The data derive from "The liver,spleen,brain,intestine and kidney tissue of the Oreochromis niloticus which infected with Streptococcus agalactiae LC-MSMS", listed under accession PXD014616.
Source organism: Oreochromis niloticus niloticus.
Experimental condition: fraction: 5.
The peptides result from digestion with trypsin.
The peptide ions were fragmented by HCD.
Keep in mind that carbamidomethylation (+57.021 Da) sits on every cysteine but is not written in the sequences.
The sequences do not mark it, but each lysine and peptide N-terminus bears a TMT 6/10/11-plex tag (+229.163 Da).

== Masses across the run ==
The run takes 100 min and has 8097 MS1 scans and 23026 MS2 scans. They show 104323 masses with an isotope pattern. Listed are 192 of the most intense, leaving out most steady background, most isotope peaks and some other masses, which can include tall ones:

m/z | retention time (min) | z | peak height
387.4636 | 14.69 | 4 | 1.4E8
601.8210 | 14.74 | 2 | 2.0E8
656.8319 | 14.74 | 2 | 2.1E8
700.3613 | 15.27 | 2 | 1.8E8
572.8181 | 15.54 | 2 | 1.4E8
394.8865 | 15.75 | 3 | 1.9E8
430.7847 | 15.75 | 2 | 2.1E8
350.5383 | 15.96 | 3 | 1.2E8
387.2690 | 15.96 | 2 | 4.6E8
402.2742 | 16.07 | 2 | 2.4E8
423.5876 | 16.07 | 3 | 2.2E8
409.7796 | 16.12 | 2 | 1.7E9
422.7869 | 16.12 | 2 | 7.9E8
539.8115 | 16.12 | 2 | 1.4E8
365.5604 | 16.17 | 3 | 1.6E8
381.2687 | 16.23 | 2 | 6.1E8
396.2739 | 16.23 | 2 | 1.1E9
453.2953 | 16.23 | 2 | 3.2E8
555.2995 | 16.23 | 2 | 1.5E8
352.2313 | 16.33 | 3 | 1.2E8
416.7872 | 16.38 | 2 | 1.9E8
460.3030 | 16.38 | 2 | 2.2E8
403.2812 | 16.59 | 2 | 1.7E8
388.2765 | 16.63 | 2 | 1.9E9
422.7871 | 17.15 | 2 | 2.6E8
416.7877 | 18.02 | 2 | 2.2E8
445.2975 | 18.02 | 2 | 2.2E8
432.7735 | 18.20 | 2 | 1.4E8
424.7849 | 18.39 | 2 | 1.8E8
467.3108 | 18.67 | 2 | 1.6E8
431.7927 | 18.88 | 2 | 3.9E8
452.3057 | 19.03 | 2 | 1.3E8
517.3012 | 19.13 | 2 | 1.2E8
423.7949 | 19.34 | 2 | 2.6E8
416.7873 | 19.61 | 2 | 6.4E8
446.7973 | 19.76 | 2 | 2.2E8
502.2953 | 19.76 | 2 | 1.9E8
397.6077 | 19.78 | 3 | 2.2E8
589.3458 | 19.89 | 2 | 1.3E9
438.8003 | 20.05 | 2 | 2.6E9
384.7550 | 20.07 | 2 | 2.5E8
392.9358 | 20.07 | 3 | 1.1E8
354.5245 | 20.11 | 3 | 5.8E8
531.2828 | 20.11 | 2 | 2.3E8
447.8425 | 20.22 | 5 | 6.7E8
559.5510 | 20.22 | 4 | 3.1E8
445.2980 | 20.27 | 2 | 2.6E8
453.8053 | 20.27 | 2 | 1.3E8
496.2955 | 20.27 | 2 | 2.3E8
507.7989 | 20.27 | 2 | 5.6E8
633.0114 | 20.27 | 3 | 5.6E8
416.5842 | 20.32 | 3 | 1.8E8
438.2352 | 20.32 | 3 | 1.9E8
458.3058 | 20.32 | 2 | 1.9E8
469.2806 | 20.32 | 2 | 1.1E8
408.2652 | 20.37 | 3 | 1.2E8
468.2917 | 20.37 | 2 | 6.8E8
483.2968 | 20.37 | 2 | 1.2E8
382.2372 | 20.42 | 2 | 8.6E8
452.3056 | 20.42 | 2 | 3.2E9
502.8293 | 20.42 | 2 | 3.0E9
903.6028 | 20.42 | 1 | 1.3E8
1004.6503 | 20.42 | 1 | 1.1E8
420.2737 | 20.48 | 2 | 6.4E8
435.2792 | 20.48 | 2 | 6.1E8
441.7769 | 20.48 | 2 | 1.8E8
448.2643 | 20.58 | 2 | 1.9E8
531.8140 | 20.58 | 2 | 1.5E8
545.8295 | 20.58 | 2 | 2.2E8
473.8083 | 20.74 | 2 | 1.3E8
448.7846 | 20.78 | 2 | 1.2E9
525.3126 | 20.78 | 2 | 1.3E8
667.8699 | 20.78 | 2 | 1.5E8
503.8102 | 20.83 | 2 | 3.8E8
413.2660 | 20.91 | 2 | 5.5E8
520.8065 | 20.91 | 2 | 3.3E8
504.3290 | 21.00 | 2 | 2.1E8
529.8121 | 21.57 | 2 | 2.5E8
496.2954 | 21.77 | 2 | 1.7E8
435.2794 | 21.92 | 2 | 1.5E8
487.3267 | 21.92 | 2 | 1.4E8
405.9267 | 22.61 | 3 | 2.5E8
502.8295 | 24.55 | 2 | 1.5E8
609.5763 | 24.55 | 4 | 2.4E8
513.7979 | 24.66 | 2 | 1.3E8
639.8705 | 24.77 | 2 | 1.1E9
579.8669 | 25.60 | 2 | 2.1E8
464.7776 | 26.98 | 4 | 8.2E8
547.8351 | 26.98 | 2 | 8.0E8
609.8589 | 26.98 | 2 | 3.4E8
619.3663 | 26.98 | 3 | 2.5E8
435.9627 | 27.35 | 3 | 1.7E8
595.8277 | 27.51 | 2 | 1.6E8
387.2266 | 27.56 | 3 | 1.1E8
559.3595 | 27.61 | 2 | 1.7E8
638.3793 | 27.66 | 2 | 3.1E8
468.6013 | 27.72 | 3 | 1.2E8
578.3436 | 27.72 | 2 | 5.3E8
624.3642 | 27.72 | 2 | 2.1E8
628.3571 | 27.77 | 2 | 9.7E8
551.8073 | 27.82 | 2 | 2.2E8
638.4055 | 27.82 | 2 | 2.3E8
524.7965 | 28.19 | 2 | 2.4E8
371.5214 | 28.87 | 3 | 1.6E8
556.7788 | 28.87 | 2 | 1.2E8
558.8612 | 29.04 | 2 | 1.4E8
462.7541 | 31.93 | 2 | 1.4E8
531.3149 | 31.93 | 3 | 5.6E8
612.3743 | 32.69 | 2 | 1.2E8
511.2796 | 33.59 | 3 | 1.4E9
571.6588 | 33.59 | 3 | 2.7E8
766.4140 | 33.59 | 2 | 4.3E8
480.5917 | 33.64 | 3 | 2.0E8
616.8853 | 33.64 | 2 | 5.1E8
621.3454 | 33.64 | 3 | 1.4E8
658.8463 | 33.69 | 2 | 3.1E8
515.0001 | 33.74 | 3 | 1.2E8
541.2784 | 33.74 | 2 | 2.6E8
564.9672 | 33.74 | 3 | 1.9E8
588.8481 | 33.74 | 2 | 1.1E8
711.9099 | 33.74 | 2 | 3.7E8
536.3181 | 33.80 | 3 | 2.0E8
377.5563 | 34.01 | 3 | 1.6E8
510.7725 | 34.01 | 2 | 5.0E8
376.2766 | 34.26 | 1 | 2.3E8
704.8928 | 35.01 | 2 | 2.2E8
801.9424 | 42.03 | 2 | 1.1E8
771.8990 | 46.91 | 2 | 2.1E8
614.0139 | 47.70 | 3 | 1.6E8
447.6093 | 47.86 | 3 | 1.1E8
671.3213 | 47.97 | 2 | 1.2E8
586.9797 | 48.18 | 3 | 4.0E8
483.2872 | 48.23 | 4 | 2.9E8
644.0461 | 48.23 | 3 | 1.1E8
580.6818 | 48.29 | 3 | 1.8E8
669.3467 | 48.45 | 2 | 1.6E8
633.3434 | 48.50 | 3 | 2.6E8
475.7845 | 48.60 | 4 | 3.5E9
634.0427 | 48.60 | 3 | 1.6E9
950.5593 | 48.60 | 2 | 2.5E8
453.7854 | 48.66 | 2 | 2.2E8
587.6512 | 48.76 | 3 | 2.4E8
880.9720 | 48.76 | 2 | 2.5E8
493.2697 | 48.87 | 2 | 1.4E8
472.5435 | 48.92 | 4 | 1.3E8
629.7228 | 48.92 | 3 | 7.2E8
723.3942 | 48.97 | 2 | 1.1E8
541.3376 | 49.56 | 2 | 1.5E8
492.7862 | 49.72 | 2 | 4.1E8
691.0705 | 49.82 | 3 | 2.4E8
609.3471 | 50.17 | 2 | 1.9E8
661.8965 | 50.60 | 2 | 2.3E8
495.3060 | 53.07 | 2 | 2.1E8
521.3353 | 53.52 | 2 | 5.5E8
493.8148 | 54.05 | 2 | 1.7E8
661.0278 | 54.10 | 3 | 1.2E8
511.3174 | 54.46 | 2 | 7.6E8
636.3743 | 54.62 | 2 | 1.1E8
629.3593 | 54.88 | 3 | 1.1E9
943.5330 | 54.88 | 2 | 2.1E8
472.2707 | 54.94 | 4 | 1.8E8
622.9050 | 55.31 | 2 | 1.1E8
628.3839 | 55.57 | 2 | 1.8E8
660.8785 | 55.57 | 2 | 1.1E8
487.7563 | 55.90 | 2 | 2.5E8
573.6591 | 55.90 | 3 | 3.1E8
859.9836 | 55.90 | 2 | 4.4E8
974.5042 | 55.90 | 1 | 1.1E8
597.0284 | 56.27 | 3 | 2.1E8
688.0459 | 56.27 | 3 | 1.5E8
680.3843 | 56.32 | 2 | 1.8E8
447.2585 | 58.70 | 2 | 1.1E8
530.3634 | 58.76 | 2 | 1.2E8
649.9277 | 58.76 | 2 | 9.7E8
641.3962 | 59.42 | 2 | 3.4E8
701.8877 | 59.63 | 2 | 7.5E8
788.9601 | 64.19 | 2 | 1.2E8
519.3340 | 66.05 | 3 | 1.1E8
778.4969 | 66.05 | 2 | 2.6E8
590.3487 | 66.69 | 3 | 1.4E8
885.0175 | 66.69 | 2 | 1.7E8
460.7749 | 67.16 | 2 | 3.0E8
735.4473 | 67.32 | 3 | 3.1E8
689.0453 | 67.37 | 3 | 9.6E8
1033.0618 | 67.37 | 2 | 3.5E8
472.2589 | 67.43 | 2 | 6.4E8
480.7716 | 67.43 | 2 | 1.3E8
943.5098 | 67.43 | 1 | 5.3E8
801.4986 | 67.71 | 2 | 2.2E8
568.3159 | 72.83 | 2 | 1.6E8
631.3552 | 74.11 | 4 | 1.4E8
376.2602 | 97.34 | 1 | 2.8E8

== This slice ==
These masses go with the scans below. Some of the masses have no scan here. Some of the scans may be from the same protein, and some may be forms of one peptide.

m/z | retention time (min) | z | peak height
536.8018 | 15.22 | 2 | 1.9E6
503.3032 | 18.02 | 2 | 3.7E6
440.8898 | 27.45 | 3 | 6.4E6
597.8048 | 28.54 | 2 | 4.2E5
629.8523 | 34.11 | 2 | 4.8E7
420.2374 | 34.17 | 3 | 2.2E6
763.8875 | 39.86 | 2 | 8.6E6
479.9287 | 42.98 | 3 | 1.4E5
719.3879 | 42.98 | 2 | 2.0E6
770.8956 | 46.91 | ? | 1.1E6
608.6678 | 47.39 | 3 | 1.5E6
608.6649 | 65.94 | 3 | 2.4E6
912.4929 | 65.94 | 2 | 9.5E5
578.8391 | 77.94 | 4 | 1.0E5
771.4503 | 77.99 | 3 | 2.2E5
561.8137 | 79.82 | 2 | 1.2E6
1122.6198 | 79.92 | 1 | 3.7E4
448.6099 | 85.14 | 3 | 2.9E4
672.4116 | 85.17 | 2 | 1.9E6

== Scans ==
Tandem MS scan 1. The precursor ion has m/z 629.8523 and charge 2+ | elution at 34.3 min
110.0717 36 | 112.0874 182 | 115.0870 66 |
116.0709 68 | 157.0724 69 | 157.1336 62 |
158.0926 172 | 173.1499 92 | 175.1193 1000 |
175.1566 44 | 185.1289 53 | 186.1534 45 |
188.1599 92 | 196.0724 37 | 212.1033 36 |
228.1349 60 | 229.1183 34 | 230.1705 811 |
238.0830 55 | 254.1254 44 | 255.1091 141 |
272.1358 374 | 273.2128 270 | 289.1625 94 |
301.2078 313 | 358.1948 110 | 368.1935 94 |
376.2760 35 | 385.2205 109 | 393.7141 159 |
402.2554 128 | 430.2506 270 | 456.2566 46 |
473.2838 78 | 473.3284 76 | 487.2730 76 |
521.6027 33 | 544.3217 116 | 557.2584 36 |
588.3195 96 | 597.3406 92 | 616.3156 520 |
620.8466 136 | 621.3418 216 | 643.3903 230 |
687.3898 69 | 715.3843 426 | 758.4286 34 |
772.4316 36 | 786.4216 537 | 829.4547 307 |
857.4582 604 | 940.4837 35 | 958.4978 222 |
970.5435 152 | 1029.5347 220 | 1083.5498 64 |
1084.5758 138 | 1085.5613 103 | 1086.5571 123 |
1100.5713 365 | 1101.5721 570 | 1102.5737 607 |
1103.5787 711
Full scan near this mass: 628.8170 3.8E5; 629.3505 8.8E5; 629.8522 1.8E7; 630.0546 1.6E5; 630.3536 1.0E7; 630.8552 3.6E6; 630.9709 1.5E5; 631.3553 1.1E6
Possible identities:
1. AEGEVAALNR: 0.99
Source protein: Tropomyosin alpha-1 chain (TPM4, A0A669BJU7)
Labelled peaks: 112.0874: immonium R-NH3; 157.1336: int. AL-CO; 158.0926: y1-NH3; 175.1193: y1; 185.1289: int. AL; 228.1349: int. LN; 229.1183: int. EV; 230.1705: cleaved tag; 272.1358: y2-NH3; 273.2128: a1; 289.1625: y2; 301.2078: b1; 385.2205: y3-NH3; 402.2554: a2; 430.2506: b2; 456.2566: y4-NH3; 473.2838: y4; 487.2730: b3; 544.3217: y5; 588.3195: a4; 616.3156: b4; 620.8466: parent-H2O++; 621.3418: parent-NH3++; 643.3903: y6; 687.3898: a5; 715.3843: b5; 758.4286: a6; 772.4316: y7; 786.4216: b6; 829.4547: y8; 857.4582: b7; 940.4837: y9-H2O; 958.4978: y9; 970.5435: b8

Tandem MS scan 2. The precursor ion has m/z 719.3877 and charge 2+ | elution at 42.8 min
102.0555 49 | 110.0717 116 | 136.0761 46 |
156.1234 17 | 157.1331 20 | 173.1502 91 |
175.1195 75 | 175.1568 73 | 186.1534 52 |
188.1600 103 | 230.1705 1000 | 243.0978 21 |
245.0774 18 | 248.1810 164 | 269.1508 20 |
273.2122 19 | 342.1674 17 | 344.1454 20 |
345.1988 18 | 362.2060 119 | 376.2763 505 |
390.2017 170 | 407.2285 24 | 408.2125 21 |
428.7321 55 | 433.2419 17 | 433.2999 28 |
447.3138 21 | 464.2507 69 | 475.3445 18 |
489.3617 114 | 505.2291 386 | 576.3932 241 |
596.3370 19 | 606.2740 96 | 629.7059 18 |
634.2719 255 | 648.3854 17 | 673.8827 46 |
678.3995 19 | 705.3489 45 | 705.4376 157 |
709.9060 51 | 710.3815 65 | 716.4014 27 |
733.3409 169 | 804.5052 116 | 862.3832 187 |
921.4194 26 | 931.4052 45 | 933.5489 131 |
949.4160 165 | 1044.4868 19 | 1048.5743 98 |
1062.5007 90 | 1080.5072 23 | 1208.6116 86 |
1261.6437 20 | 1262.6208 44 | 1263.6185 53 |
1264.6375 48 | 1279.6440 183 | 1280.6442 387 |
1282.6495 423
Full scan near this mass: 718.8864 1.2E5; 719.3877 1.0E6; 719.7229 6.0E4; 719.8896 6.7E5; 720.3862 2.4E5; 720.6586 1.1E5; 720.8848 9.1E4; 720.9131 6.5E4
Possible identities:
1. CDEVESLK: 0.99
Source protein: Integrin beta (ITGB1, I3J716)
Labelled peaks: 102.0555: immonium E; 230.1705: cleaved tag; 245.0774: int. DE; 344.1454: int. DEV; 362.2060: a1; 376.2763: y1; 390.2017: b1; 489.3617: y2; 505.2291: b2; 576.3932: y3; 606.2740: a3; 634.2719: b3; 705.3489: a4; 705.4376: y4; 710.3815: parent-H2O++; 733.3409: b4; 804.5052: y5; 862.3832: b5; 921.4194: a6; 931.4052: b6-H2O; 933.5489: y6; 949.4160: b6; 1044.4868: b7-H2O; 1048.5743: y7; 1062.5007: b7

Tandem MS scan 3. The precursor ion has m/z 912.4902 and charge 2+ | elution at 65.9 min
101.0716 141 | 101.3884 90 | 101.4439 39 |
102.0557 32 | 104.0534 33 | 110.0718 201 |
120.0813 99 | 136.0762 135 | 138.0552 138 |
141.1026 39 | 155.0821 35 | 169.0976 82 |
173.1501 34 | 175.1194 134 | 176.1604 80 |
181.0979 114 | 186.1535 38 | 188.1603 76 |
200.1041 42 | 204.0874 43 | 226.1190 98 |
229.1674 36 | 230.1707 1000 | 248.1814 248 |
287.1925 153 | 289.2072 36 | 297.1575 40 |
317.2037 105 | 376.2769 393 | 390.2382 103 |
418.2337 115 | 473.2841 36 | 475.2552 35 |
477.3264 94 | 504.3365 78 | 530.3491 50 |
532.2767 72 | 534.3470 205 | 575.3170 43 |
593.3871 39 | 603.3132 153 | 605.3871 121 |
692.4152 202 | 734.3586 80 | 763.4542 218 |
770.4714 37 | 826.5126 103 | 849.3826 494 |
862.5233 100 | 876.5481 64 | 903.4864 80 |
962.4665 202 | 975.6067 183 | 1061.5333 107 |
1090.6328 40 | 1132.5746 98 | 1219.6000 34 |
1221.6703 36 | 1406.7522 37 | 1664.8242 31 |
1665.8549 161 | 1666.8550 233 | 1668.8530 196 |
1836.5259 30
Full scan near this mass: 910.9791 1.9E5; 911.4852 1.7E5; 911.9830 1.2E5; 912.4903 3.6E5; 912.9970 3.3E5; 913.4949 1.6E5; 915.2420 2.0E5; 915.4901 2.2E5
Possible identities:
1. GMGGAMDLVASAGTK: 0.99
Source protein: Succinyl-CoA:3-ketoacid-coenzyme A transferase (OXCT2, A0A669F8K0)
Labelled peaks: 104.0534: immonium M; 230.1707: cleaved tag; 287.1925: b1; 376.2769: y1; 390.2382: a2; 418.2337: b2; 475.2552: b3; 477.3264: y2; 532.2767: b4; 534.3470: y3; 575.3170: a5; 603.3132: b5; 605.3871: y4; 692.4152: y5; 734.3586: b6; 763.4542: y6; 849.3826: b7; 862.5233: y7; 903.4864: parent-H2O++; 962.4665: b8; 975.6067: y8; 1061.5333: b9; 1090.6328: y9; 1132.5746: b10; 1219.6000: b11; 1221.6703: y10; 1406.7522: y13

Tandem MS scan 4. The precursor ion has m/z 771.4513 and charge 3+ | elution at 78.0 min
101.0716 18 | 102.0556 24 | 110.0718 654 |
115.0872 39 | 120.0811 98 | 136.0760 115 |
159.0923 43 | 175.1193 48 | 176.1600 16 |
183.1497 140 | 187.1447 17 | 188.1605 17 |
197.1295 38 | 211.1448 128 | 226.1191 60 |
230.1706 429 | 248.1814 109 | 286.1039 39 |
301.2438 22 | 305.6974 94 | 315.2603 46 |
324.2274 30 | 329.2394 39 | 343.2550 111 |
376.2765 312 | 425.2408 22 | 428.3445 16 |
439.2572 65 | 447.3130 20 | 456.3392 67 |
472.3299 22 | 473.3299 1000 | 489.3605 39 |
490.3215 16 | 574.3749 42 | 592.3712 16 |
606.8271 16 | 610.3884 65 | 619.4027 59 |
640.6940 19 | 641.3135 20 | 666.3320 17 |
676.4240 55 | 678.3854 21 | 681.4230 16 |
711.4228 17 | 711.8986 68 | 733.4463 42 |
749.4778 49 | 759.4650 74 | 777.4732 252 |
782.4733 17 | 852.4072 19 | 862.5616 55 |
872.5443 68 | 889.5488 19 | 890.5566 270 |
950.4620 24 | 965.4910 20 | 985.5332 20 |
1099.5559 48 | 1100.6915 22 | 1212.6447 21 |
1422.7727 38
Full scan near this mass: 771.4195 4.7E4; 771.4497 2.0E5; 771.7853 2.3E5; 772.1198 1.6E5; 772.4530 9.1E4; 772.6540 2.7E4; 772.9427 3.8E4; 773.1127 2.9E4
Possible identities:
1. LLYGTIPLLDSDTAHPK: 0.99
Source protein: Si:dkey-29p10.4 (si:dkey-29p10.4, I3JP52)
Labelled peaks: 110.0718: immonium H; 136.0760: immonium Y; 183.1497: int. IP-CO; 211.1448: int. IP; 230.1706: cleaved tag; 305.6974: y3++; 315.2603: a1; 324.2274: int. IPL; 343.2550: b1; 376.2765: y1; 428.3445: a2; 439.2572: int. PLLD; 456.3392: b2; 473.3299: y2; 606.8271: y9++; 610.3884: y3; 619.4027: b3; 641.3135: int. PLLDSD; 676.4240: b4; 681.4230: y4; 711.8986: y11++; 749.4778: a5; 759.4650: b5-H2O; 777.4732: b5; 782.4733: y5; 862.5616: a6; 872.5443: b6-H2O; 890.5566: b6; 1099.5559: y8; 1100.6915: b8; 1212.6447: y9; 1422.7727: y11

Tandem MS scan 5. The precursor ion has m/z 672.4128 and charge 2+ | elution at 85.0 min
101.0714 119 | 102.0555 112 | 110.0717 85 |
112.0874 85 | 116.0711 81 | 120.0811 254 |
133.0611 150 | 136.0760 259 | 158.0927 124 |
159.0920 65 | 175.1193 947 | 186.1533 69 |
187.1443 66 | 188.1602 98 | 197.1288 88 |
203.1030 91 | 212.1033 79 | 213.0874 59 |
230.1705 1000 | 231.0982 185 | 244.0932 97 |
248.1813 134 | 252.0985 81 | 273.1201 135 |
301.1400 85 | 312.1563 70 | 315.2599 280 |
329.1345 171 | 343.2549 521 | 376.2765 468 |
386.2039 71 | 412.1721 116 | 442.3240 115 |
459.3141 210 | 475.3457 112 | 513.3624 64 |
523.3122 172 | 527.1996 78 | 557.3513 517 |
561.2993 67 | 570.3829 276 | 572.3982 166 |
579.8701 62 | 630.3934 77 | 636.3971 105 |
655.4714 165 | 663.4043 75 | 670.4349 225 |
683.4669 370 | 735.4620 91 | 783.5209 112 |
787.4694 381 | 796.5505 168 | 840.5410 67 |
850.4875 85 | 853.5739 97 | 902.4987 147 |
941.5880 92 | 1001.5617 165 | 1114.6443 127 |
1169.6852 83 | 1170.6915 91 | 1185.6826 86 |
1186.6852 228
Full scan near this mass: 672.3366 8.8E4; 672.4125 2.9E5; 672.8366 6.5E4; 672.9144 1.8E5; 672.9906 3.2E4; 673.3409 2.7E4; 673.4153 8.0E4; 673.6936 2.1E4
Possible identities:
1. LVDLLGTLDR: 0.99
Source protein: Serine/threonine-protein phosphatase 2A activator (PTPA, A0A669BIS5)
Labelled peaks: 112.0874: immonium R-NH3; 158.0927: y1-NH3; 175.1193: y1; 230.1705: cleaved tag; 273.1201: y2-NH3; 315.2599: a1; 343.2549: b1; 386.2039: y3-NH3; 442.3240: b2; 557.3513: b3; 561.2993: y5; 663.4043: parent-H2O++; 670.4349: b4; 783.5209: b5; 787.4694: y7; 840.5410: b6; 902.4987: y8; 941.5880: b7; 1001.5617: y9

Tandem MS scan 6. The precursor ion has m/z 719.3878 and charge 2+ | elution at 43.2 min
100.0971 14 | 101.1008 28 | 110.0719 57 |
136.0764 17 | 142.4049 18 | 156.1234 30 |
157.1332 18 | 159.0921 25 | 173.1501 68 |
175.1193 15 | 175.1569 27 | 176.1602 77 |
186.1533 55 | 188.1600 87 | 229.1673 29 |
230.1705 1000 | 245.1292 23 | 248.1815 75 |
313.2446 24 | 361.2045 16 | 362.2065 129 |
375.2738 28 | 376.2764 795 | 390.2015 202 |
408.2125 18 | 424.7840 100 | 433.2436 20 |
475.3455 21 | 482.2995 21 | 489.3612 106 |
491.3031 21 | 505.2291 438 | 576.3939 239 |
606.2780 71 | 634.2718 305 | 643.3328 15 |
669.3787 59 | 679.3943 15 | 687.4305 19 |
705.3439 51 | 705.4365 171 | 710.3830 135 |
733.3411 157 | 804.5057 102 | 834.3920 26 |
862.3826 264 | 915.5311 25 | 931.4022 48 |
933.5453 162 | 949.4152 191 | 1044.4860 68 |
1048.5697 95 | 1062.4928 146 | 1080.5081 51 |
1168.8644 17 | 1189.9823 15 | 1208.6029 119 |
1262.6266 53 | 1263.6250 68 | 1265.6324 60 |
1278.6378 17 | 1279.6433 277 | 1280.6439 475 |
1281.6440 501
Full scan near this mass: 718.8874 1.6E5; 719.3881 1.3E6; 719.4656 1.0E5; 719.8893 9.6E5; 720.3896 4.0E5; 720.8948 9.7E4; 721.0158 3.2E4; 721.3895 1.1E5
Same precursor as scan 2 and at about the same time. The peaks in common include scan 2's b7, y1, y2, y3, y4, y5, y6 and y7.
Possible identities:
1. CDEVESLK: 0.99
Source protein: Integrin beta (ITGB1, I3J716)
Labelled peaks: 230.1705: cleaved tag; 362.2065: a1; 376.2764: y1; 390.2015: b1; 489.3612: y2; 505.2291: b2; 576.3939: y3; 606.2780: a3; 634.2718: b3; 687.4305: y4-H2O; 705.3439: a4; 705.4365: y4; 710.3830: parent-H2O++; 733.3411: b4; 804.5057: y5; 834.3920: a5; 862.3826: b5; 915.5311: y6-H2O; 931.4022: b6-H2O; 933.5453: y6; 949.4152: b6; 1044.4860: b7-H2O; 1048.5697: y7; 1062.4928: b7

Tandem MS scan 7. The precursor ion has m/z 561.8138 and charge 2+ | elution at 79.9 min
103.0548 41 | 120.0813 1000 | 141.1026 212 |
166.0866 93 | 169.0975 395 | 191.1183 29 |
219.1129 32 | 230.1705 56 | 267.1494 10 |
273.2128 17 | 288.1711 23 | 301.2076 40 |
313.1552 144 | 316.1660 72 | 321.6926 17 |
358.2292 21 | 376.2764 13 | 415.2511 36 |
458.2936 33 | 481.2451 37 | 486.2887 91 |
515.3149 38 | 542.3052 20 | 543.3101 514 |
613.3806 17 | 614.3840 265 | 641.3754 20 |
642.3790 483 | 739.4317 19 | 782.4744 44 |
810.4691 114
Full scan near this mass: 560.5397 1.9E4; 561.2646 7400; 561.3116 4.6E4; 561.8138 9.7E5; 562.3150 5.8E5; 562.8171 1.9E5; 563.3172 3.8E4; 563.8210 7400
Possible identities:
1. AGGAGVPAFF: 0.99
Source protein: Succinyl-CoA:3-ketoacid-coenzyme A transferase (OXCT2, A0A669F8K0)
Labelled peaks: 120.0813: immonium F; 141.1026: int. PA-CO; 166.0866: y1; 169.0975: int. PA; 191.1183: int. AF-CO; 219.1129: int. AF; 230.1705: cleaved tag; 273.2128: a1; 301.2076: b1; 313.1552: y2; 316.1660: int. PAF; 358.2292: b2; 415.2511: b3; 458.2936: a4; 481.2451: y4; 486.2887: b4; 515.3149: a5; 543.3101: b5; 614.3840: a6; 642.3790: b6; 739.4317: b7; 782.4744: a8; 810.4691: b8

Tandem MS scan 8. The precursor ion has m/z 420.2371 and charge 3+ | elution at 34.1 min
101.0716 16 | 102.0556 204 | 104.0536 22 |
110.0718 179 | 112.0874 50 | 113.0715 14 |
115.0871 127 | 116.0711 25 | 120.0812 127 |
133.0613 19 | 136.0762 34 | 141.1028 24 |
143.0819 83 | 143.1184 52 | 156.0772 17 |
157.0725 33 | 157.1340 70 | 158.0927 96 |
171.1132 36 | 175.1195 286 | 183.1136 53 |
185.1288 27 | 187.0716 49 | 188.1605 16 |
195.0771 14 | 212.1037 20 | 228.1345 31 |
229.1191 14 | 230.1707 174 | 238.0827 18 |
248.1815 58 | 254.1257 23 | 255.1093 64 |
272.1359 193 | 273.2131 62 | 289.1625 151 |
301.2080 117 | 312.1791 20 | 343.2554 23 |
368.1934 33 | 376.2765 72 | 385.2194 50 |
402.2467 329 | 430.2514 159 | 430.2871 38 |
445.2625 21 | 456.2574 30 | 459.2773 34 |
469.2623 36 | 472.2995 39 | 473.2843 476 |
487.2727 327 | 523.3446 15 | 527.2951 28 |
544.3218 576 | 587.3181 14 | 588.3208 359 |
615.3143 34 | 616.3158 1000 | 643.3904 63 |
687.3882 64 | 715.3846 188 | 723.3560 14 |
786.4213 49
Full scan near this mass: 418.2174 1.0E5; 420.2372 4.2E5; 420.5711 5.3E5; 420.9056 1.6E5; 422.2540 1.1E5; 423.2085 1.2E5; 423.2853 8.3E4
Same neutral mass as scan 1, in a different charge state and at about the same time. Shared peaks include that scan's b4, b5, b6, y1, y2, y4, y5 and y6.
Possible identities:
1. AEGEVAALNR: 0.99
Source protein: Tropomyosin alpha-1 chain (TPM4, A0A669BJU7)
Labelled peaks: 102.0556: immonium E; 112.0874: immonium R-NH3; 115.0871: int. AA-CO; 143.0819: int. AA; 143.1184: int. VA-CO; 157.1340: int. AL-CO; 158.0927: y1-NH3; 171.1132: int. VA; 175.1195: y1; 185.1288: int. AL; 187.0716: int. EG; 228.1345: int. LN; 229.1191: int. EV; 230.1707: cleaved tag; 272.1359: y2-NH3; 273.2131: a1; 289.1625: y2; 301.2080: b1; 385.2194: y3-NH3; 402.2467: y3; 430.2514: b2; 456.2574: y4-NH3; 459.2773: a3; 469.2623: b3-H2O; 473.2843: y4; 487.2727: b3; 527.2951: y5-NH3; 544.3218: y5; 588.3208: a4; 616.3158: b4; 643.3904: y6; 687.3882: a5; 715.3846: b5; 786.4213: b6

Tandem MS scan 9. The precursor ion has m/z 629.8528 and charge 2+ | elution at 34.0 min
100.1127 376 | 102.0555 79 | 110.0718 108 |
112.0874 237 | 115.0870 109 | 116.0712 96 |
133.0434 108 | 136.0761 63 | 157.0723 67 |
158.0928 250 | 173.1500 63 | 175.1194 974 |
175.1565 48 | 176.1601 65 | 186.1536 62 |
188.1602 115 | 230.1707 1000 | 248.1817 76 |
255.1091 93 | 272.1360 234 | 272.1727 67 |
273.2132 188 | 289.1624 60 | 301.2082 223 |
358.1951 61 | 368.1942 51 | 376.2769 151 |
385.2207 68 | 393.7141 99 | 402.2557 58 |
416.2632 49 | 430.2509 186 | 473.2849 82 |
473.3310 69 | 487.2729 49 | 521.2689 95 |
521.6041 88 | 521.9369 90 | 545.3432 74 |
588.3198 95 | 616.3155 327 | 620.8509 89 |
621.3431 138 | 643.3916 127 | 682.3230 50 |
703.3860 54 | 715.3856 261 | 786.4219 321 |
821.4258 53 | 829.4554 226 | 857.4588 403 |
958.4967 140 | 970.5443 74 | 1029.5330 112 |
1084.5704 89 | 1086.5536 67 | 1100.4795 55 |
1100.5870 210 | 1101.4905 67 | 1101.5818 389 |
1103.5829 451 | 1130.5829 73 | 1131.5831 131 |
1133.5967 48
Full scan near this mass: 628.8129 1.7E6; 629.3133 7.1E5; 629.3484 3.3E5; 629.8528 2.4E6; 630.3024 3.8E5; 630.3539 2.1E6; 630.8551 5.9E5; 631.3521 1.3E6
Same precursor as scan 1 and at about the same time. Shared peaks include that scan's b7, b8, y1, y2, y4, y6, y8 and y9.
Possible identities:
1. AEGEVAALNR: 0.99
Source protein: Tropomyosin alpha-1 chain (TPM4, A0A669BJU7)
Labelled peaks: 102.0555: immonium E; 112.0874: immonium R-NH3; 158.0928: y1-NH3; 175.1194: y1; 230.1707: cleaved tag; 272.1360: y2-NH3; 273.2132: a1; 289.1624: y2; 301.2082: b1; 385.2207: y3-NH3; 402.2557: a2; 430.2509: b2; 473.2849: y4; 487.2729: b3; 588.3198: a4; 616.3155: b4; 620.8509: parent-H2O++; 621.3431: parent-NH3++; 643.3916: y6; 715.3856: b5; 786.4219: b6; 829.4554: y8; 857.4588: b7; 958.4967: y9; 970.5443: b8

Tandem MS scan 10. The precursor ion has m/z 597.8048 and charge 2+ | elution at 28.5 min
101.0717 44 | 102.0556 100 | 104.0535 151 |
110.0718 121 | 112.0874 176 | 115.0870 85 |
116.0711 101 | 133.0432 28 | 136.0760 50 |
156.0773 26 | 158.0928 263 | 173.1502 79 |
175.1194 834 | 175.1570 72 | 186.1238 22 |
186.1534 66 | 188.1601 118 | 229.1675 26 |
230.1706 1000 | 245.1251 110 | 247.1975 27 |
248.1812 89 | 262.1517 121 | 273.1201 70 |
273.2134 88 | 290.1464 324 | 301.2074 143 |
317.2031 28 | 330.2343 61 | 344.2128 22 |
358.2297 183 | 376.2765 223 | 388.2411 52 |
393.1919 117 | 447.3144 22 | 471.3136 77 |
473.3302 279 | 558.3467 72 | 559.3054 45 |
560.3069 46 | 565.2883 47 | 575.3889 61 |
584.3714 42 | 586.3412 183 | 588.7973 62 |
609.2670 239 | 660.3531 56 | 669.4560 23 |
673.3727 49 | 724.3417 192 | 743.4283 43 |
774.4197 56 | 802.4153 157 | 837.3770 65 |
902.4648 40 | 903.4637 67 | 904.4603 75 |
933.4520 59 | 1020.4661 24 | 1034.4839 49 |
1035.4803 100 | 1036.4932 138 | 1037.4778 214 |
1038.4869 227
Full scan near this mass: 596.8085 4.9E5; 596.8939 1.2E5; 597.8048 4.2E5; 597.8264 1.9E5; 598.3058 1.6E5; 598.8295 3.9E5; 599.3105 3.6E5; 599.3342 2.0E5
Possible identities:
1. QLDSEMSR: 0.99
Source protein: a variant or close relative of CD209 antigen-like protein E (LOC109194501, I3KWC9)
Labelled peaks: 101.0717: immonium Q; 102.0556: immonium E; 104.0535: immonium M; 112.0874: immonium R-NH3; 158.0928: y1-NH3; 175.1194: y1; 230.1706: cleaved tag; 245.1251: y2-NH3; 262.1517: y2; 330.2343: a1; 358.2297: b1; 393.1919: y3; 471.3136: b2; 558.3467: a3; 586.3412: b3; 588.7973: parent-H2O++; 609.2670: y5; 673.3727: b4; 774.4197: a5; 802.4153: b5; 837.3770: y7; 933.4520: b6

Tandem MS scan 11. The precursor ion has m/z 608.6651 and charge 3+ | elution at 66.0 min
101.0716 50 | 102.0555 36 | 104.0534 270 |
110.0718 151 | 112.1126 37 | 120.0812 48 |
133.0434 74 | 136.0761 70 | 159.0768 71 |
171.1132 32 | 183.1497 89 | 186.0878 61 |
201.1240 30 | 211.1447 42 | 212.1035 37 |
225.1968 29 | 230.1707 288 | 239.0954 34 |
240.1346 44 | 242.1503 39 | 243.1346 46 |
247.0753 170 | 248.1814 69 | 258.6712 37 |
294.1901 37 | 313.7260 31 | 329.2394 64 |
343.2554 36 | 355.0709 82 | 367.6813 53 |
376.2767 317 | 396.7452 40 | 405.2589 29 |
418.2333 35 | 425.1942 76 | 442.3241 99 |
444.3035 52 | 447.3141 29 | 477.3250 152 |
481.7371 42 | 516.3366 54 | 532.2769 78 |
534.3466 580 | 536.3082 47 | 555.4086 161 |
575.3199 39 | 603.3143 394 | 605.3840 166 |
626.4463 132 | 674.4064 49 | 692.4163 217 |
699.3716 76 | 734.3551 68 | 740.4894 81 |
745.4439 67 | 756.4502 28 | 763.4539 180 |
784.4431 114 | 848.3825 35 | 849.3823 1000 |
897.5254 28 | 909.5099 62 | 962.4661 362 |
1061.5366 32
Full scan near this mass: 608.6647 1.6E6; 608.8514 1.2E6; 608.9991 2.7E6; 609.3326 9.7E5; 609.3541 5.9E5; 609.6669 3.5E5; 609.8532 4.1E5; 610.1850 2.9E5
The same neutral mass as scan 3, at another charge and at about the same time. Recurring here: scan 3's b8, b9, y1, y2, y3, y4, y5 and y6.
Possible identities:
1. GMGGAMDLVASAGTK: 0.99
Source protein: Succinyl-CoA:3-ketoacid-coenzyme A transferase (OXCT2, A0A669F8K0)
Labelled peaks: 104.0534: immonium M; 159.0768: int. AS; 171.1132: int. VA; 186.0878: int. GGA; 230.1707: cleaved tag; 247.0753: int. MD; 258.6712: y3-H2O++; 294.1901: y4-H2O++; 376.2767: y1; 418.2333: b2; 477.3250: y2; 516.3366: y3-H2O; 532.2769: b4; 534.3466: y3; 575.3199: a5; 603.3143: b5; 605.3840: y4; 674.4064: y5-H2O; 692.4163: y5; 734.3551: b6; 745.4439: y6-H2O; 763.4539: y6; 849.3823: b7; 962.4661: b8; 1061.5366: b9

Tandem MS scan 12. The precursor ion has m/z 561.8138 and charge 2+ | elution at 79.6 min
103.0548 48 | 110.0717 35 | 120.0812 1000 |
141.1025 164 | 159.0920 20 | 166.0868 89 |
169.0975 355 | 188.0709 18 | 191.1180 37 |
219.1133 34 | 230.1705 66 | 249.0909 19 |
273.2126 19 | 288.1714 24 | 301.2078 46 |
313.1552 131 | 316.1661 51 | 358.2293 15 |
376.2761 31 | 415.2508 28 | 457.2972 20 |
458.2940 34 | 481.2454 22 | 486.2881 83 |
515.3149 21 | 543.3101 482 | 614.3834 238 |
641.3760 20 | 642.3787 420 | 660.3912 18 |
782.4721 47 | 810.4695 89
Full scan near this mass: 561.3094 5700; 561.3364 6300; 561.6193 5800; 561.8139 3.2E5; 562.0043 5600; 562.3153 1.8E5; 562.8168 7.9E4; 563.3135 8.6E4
Same precursor as scan 7 and at about the same time. Shared peaks include scan 7's b3, b4, b5, b6, b8, y1, y2 and y4.
Possible identities:
1. AGGAGVPAFF: 0.99
Source protein: Succinyl-CoA:3-ketoacid-coenzyme A transferase (OXCT2, A0A669F8K0)
Labelled peaks: 120.0812: immonium F; 141.1025: int. PA-CO; 166.0868: y1; 169.0975: int. PA; 191.1180: int. AF-CO; 219.1133: int. AF; 230.1705: cleaved tag; 273.2126: a1; 301.2078: b1; 313.1552: y2; 316.1661: int. PAF; 358.2293: b2; 415.2508: b3; 458.2940: a4; 481.2454: y4; 486.2881: b4; 515.3149: a5; 543.3101: b5; 614.3834: a6; 642.3787: b6; 782.4721: a8; 810.4695: b8

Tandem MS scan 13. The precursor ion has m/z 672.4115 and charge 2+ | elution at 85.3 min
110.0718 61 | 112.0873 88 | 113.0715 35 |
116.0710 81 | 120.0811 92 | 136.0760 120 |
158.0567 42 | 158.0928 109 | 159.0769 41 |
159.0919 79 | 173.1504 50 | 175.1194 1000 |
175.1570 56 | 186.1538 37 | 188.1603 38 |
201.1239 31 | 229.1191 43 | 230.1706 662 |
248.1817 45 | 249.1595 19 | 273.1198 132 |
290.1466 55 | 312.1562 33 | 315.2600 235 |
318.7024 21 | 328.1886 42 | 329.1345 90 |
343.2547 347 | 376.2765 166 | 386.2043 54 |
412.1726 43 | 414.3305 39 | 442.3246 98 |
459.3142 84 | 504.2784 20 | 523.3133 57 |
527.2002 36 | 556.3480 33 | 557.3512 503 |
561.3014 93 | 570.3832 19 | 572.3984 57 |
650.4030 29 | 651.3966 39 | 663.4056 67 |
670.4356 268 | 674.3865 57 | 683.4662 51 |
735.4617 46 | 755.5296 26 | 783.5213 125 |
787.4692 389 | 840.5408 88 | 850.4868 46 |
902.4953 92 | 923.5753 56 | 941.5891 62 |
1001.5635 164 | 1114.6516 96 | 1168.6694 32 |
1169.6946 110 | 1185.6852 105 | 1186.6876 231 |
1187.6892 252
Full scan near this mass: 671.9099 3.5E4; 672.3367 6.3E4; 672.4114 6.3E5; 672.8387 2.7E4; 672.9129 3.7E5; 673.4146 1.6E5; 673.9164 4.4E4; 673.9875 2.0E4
The same precursor as scan 5 and at about the same time. The peaks in common include that scan's b5, b6, b7, y1, y5, y7, y8 and y9.
Possible identities:
1. LVDLLGTLDR: 0.99
Source protein: Serine/threonine-protein phosphatase 2A activator (PTPA, A0A669BIS5)
Labelled peaks: 112.0873: immonium R-NH3; 158.0928: y1-NH3; 159.0769: int. GT; 175.1194: y1; 201.1239: int. DL-CO; 229.1191: int. DL; 230.1706: cleaved tag; 273.1198: y2-NH3; 290.1466: y2; 315.2600: a1; 328.1886: int. VDL; 343.2547: b1; 386.2043: y3-NH3; 414.3305: a2; 442.3246: b2; 504.2784: y4; 557.3512: b3; 561.3014: y5; 663.4056: parent-H2O++; 670.4356: b4; 674.3865: y6; 755.5296: a5; 783.5213: b5; 787.4692: y7; 840.5408: b6; 902.4953: y8; 923.5753: b7-H2O; 941.5891: b7; 1001.5635: y9; 1169.6946: b9

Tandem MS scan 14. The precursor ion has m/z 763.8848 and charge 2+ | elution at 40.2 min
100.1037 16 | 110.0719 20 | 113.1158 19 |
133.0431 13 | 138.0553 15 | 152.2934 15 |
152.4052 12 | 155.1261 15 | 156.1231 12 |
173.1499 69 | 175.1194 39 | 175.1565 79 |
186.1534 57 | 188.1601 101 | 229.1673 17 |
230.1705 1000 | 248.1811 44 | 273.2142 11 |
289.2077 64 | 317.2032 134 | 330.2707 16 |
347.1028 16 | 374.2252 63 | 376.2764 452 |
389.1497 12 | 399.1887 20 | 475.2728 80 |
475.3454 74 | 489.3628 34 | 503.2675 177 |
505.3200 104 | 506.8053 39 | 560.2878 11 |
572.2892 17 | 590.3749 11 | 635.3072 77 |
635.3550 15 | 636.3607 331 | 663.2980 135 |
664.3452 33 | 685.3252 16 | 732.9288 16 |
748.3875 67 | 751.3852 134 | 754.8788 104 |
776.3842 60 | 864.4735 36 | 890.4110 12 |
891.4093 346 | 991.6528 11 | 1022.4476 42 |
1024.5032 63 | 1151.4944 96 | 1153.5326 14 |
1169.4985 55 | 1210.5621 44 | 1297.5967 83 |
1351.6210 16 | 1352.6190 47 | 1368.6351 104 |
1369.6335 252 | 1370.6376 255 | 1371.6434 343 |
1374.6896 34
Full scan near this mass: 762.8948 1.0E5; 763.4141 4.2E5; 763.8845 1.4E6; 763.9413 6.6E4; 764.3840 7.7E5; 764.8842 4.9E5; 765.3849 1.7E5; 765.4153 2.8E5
Possible identities:
1. SGECIDMEK: 0.99
Source protein: Low-density lipoprotein receptor (ldlrb, A0A669E9E6)
Labelled peaks: 133.0431: immonium C(cam); 230.1705: cleaved tag; 289.2077: a1; 317.2032: b1; 347.1028: int. GEC; 374.2252: b2; 376.2764: y1; 389.1497: int. CID; 475.2728: a3; 503.2675: b3; 505.3200: y2; 635.3072: a4; 636.3607: y3; 663.2980: b4; 748.3875: a5; 751.3852: y4; 754.8788: parent-H2O++; 776.3842: b5; 864.4735: y5; 891.4093: b6; 1022.4476: b7; 1024.5032: y6; 1151.4944: b8; 1210.5621: y8

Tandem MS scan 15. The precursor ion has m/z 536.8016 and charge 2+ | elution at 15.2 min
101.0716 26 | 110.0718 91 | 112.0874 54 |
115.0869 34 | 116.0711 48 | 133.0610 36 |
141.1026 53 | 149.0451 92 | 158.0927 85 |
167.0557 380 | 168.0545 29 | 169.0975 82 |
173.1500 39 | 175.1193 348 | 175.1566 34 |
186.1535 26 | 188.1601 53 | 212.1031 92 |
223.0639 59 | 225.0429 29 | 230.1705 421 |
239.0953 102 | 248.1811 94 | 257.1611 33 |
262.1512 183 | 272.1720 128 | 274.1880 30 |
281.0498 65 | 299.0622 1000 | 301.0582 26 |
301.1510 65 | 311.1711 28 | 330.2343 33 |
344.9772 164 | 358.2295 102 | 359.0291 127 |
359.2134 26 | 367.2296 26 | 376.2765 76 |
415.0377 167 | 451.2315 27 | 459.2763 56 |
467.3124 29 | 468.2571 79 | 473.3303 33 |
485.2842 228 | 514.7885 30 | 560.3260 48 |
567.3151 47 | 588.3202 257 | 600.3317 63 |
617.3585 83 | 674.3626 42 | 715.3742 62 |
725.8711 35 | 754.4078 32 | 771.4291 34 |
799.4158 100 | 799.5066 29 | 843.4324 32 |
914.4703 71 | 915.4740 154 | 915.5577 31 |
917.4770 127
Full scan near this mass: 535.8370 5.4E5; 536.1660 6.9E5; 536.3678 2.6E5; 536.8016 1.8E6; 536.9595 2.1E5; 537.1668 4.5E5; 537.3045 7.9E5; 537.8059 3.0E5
Possible identities:
1. QTEPNVR: 0.60
Source protein: Hepatocyte growth factor-regulated tyrosine kinase substrate (HGS, A0A669D621), if the peptide is right
Labelled peaks: 101.0716: immonium Q; 112.0874: immonium R-NH3; 158.0927: y1-NH3; 175.1193: y1; 230.1705: cleaved tag; 257.1611: y2-NH3; 274.1880: y2; 311.1711: int. PNV; 330.2343: a1; 358.2295: b1; 459.2763: b2; 468.2571: y4-NH3; 485.2842: y4; 560.3260: a3; 588.3202: b3; 715.3742: y6; 799.4158: b5

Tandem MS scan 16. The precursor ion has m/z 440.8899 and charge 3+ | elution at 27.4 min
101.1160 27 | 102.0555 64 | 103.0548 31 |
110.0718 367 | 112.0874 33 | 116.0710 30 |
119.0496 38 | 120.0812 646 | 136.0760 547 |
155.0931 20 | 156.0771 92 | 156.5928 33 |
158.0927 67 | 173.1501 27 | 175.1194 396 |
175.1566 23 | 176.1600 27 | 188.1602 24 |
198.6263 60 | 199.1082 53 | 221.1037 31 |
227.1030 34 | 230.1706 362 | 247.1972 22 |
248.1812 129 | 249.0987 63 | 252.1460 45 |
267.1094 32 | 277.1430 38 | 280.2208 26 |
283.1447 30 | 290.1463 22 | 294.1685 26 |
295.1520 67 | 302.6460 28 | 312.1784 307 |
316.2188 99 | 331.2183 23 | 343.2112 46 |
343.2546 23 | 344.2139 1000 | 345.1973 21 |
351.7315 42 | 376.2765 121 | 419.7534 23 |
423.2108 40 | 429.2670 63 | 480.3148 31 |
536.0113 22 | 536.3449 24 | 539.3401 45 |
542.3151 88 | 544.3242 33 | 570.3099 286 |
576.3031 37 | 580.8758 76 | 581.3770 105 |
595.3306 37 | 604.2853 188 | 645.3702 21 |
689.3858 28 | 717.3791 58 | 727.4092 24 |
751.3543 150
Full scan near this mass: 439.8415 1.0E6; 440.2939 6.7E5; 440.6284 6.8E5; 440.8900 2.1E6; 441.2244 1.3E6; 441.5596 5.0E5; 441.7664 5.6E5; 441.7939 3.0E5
Possible identities:
1. NPEFYEHR: 0.95
Source protein: 3'-phosphoadenosine 5'-phosphosulfate synthase 1 (PAPSS1, A0A669C842)
Labelled peaks: 102.0555: immonium E; 110.0718: immonium H; 112.0874: immonium R-NH3; 120.0812: immonium F; 136.0760: immonium Y; 156.5928: y2++; 158.0927: y1-NH3; 175.1194: y1; 199.1082: int. PE-CO; 227.1030: int. PE; 230.1706: cleaved tag; 249.0987: int. EH-H2O; 267.1094: int. EH; 294.1685: y2-H2O; 295.1520: y2-NH3; 302.6460: y4++; 312.1784: y2; 316.2188: a1; 344.2139: b1; 423.2108: y3-H2O; 542.3151: a3; 570.3099: b3; 604.2853: y4; 689.3858: a4; 717.3791: b4; 751.3543: y5

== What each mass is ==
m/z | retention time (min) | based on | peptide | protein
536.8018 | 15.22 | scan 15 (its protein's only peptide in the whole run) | QTEPNVR (uncertain) | HGS, if the peptide is right (rests on one peptide)
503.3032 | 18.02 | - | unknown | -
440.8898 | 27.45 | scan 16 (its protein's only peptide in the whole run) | NPEFYEHR | PAPSS1 (rests on one peptide)
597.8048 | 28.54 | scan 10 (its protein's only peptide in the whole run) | QLDSEMSR | a variant or close relative of CD209 antigen-like protein E (I3KWC9) (rests on one peptide)
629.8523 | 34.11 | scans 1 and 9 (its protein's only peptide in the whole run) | AEGEVAALNR | TPM4 (rests on one peptide)
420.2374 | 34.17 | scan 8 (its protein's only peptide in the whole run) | AEGEVAALNR | TPM4 (rests on one peptide)
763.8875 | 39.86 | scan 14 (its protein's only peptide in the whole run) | SGECIDMEK | ldlrb (rests on one peptide)
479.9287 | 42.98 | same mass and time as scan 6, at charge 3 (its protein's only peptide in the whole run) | CDEVESLK | ITGB1 (rests on one peptide)
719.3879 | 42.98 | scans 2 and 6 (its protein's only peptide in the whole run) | CDEVESLK | ITGB1 (rests on one peptide)
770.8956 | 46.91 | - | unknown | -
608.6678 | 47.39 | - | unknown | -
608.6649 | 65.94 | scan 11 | GMGGAMDLVASAGTK | OXCT2
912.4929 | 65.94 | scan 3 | GMGGAMDLVASAGTK | OXCT2
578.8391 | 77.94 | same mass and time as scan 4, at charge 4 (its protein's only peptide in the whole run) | LLYGTIPLLDSDTAHPK | si:dkey-29p10.4 (rests on one peptide)
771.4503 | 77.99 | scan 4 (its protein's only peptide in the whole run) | LLYGTIPLLDSDTAHPK | si:dkey-29p10.4 (rests on one peptide)
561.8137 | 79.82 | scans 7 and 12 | AGGAGVPAFF | OXCT2
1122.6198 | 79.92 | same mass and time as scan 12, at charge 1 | AGGAGVPAFF | OXCT2
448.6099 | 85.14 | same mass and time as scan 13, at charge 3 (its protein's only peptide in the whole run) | LVDLLGTLDR | PTPA (rests on one peptide)
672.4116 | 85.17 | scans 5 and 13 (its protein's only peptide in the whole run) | LVDLLGTLDR | PTPA (rests on one peptide)

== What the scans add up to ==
- Scans 3, 7, 11 and 12: 2 peptides of Succinyl-CoA:3-ketoacid-coenzyme A transferase (OXCT2, A0A669F8K0). These scans cover residues 176-185 and 477-491 of its 573 residues.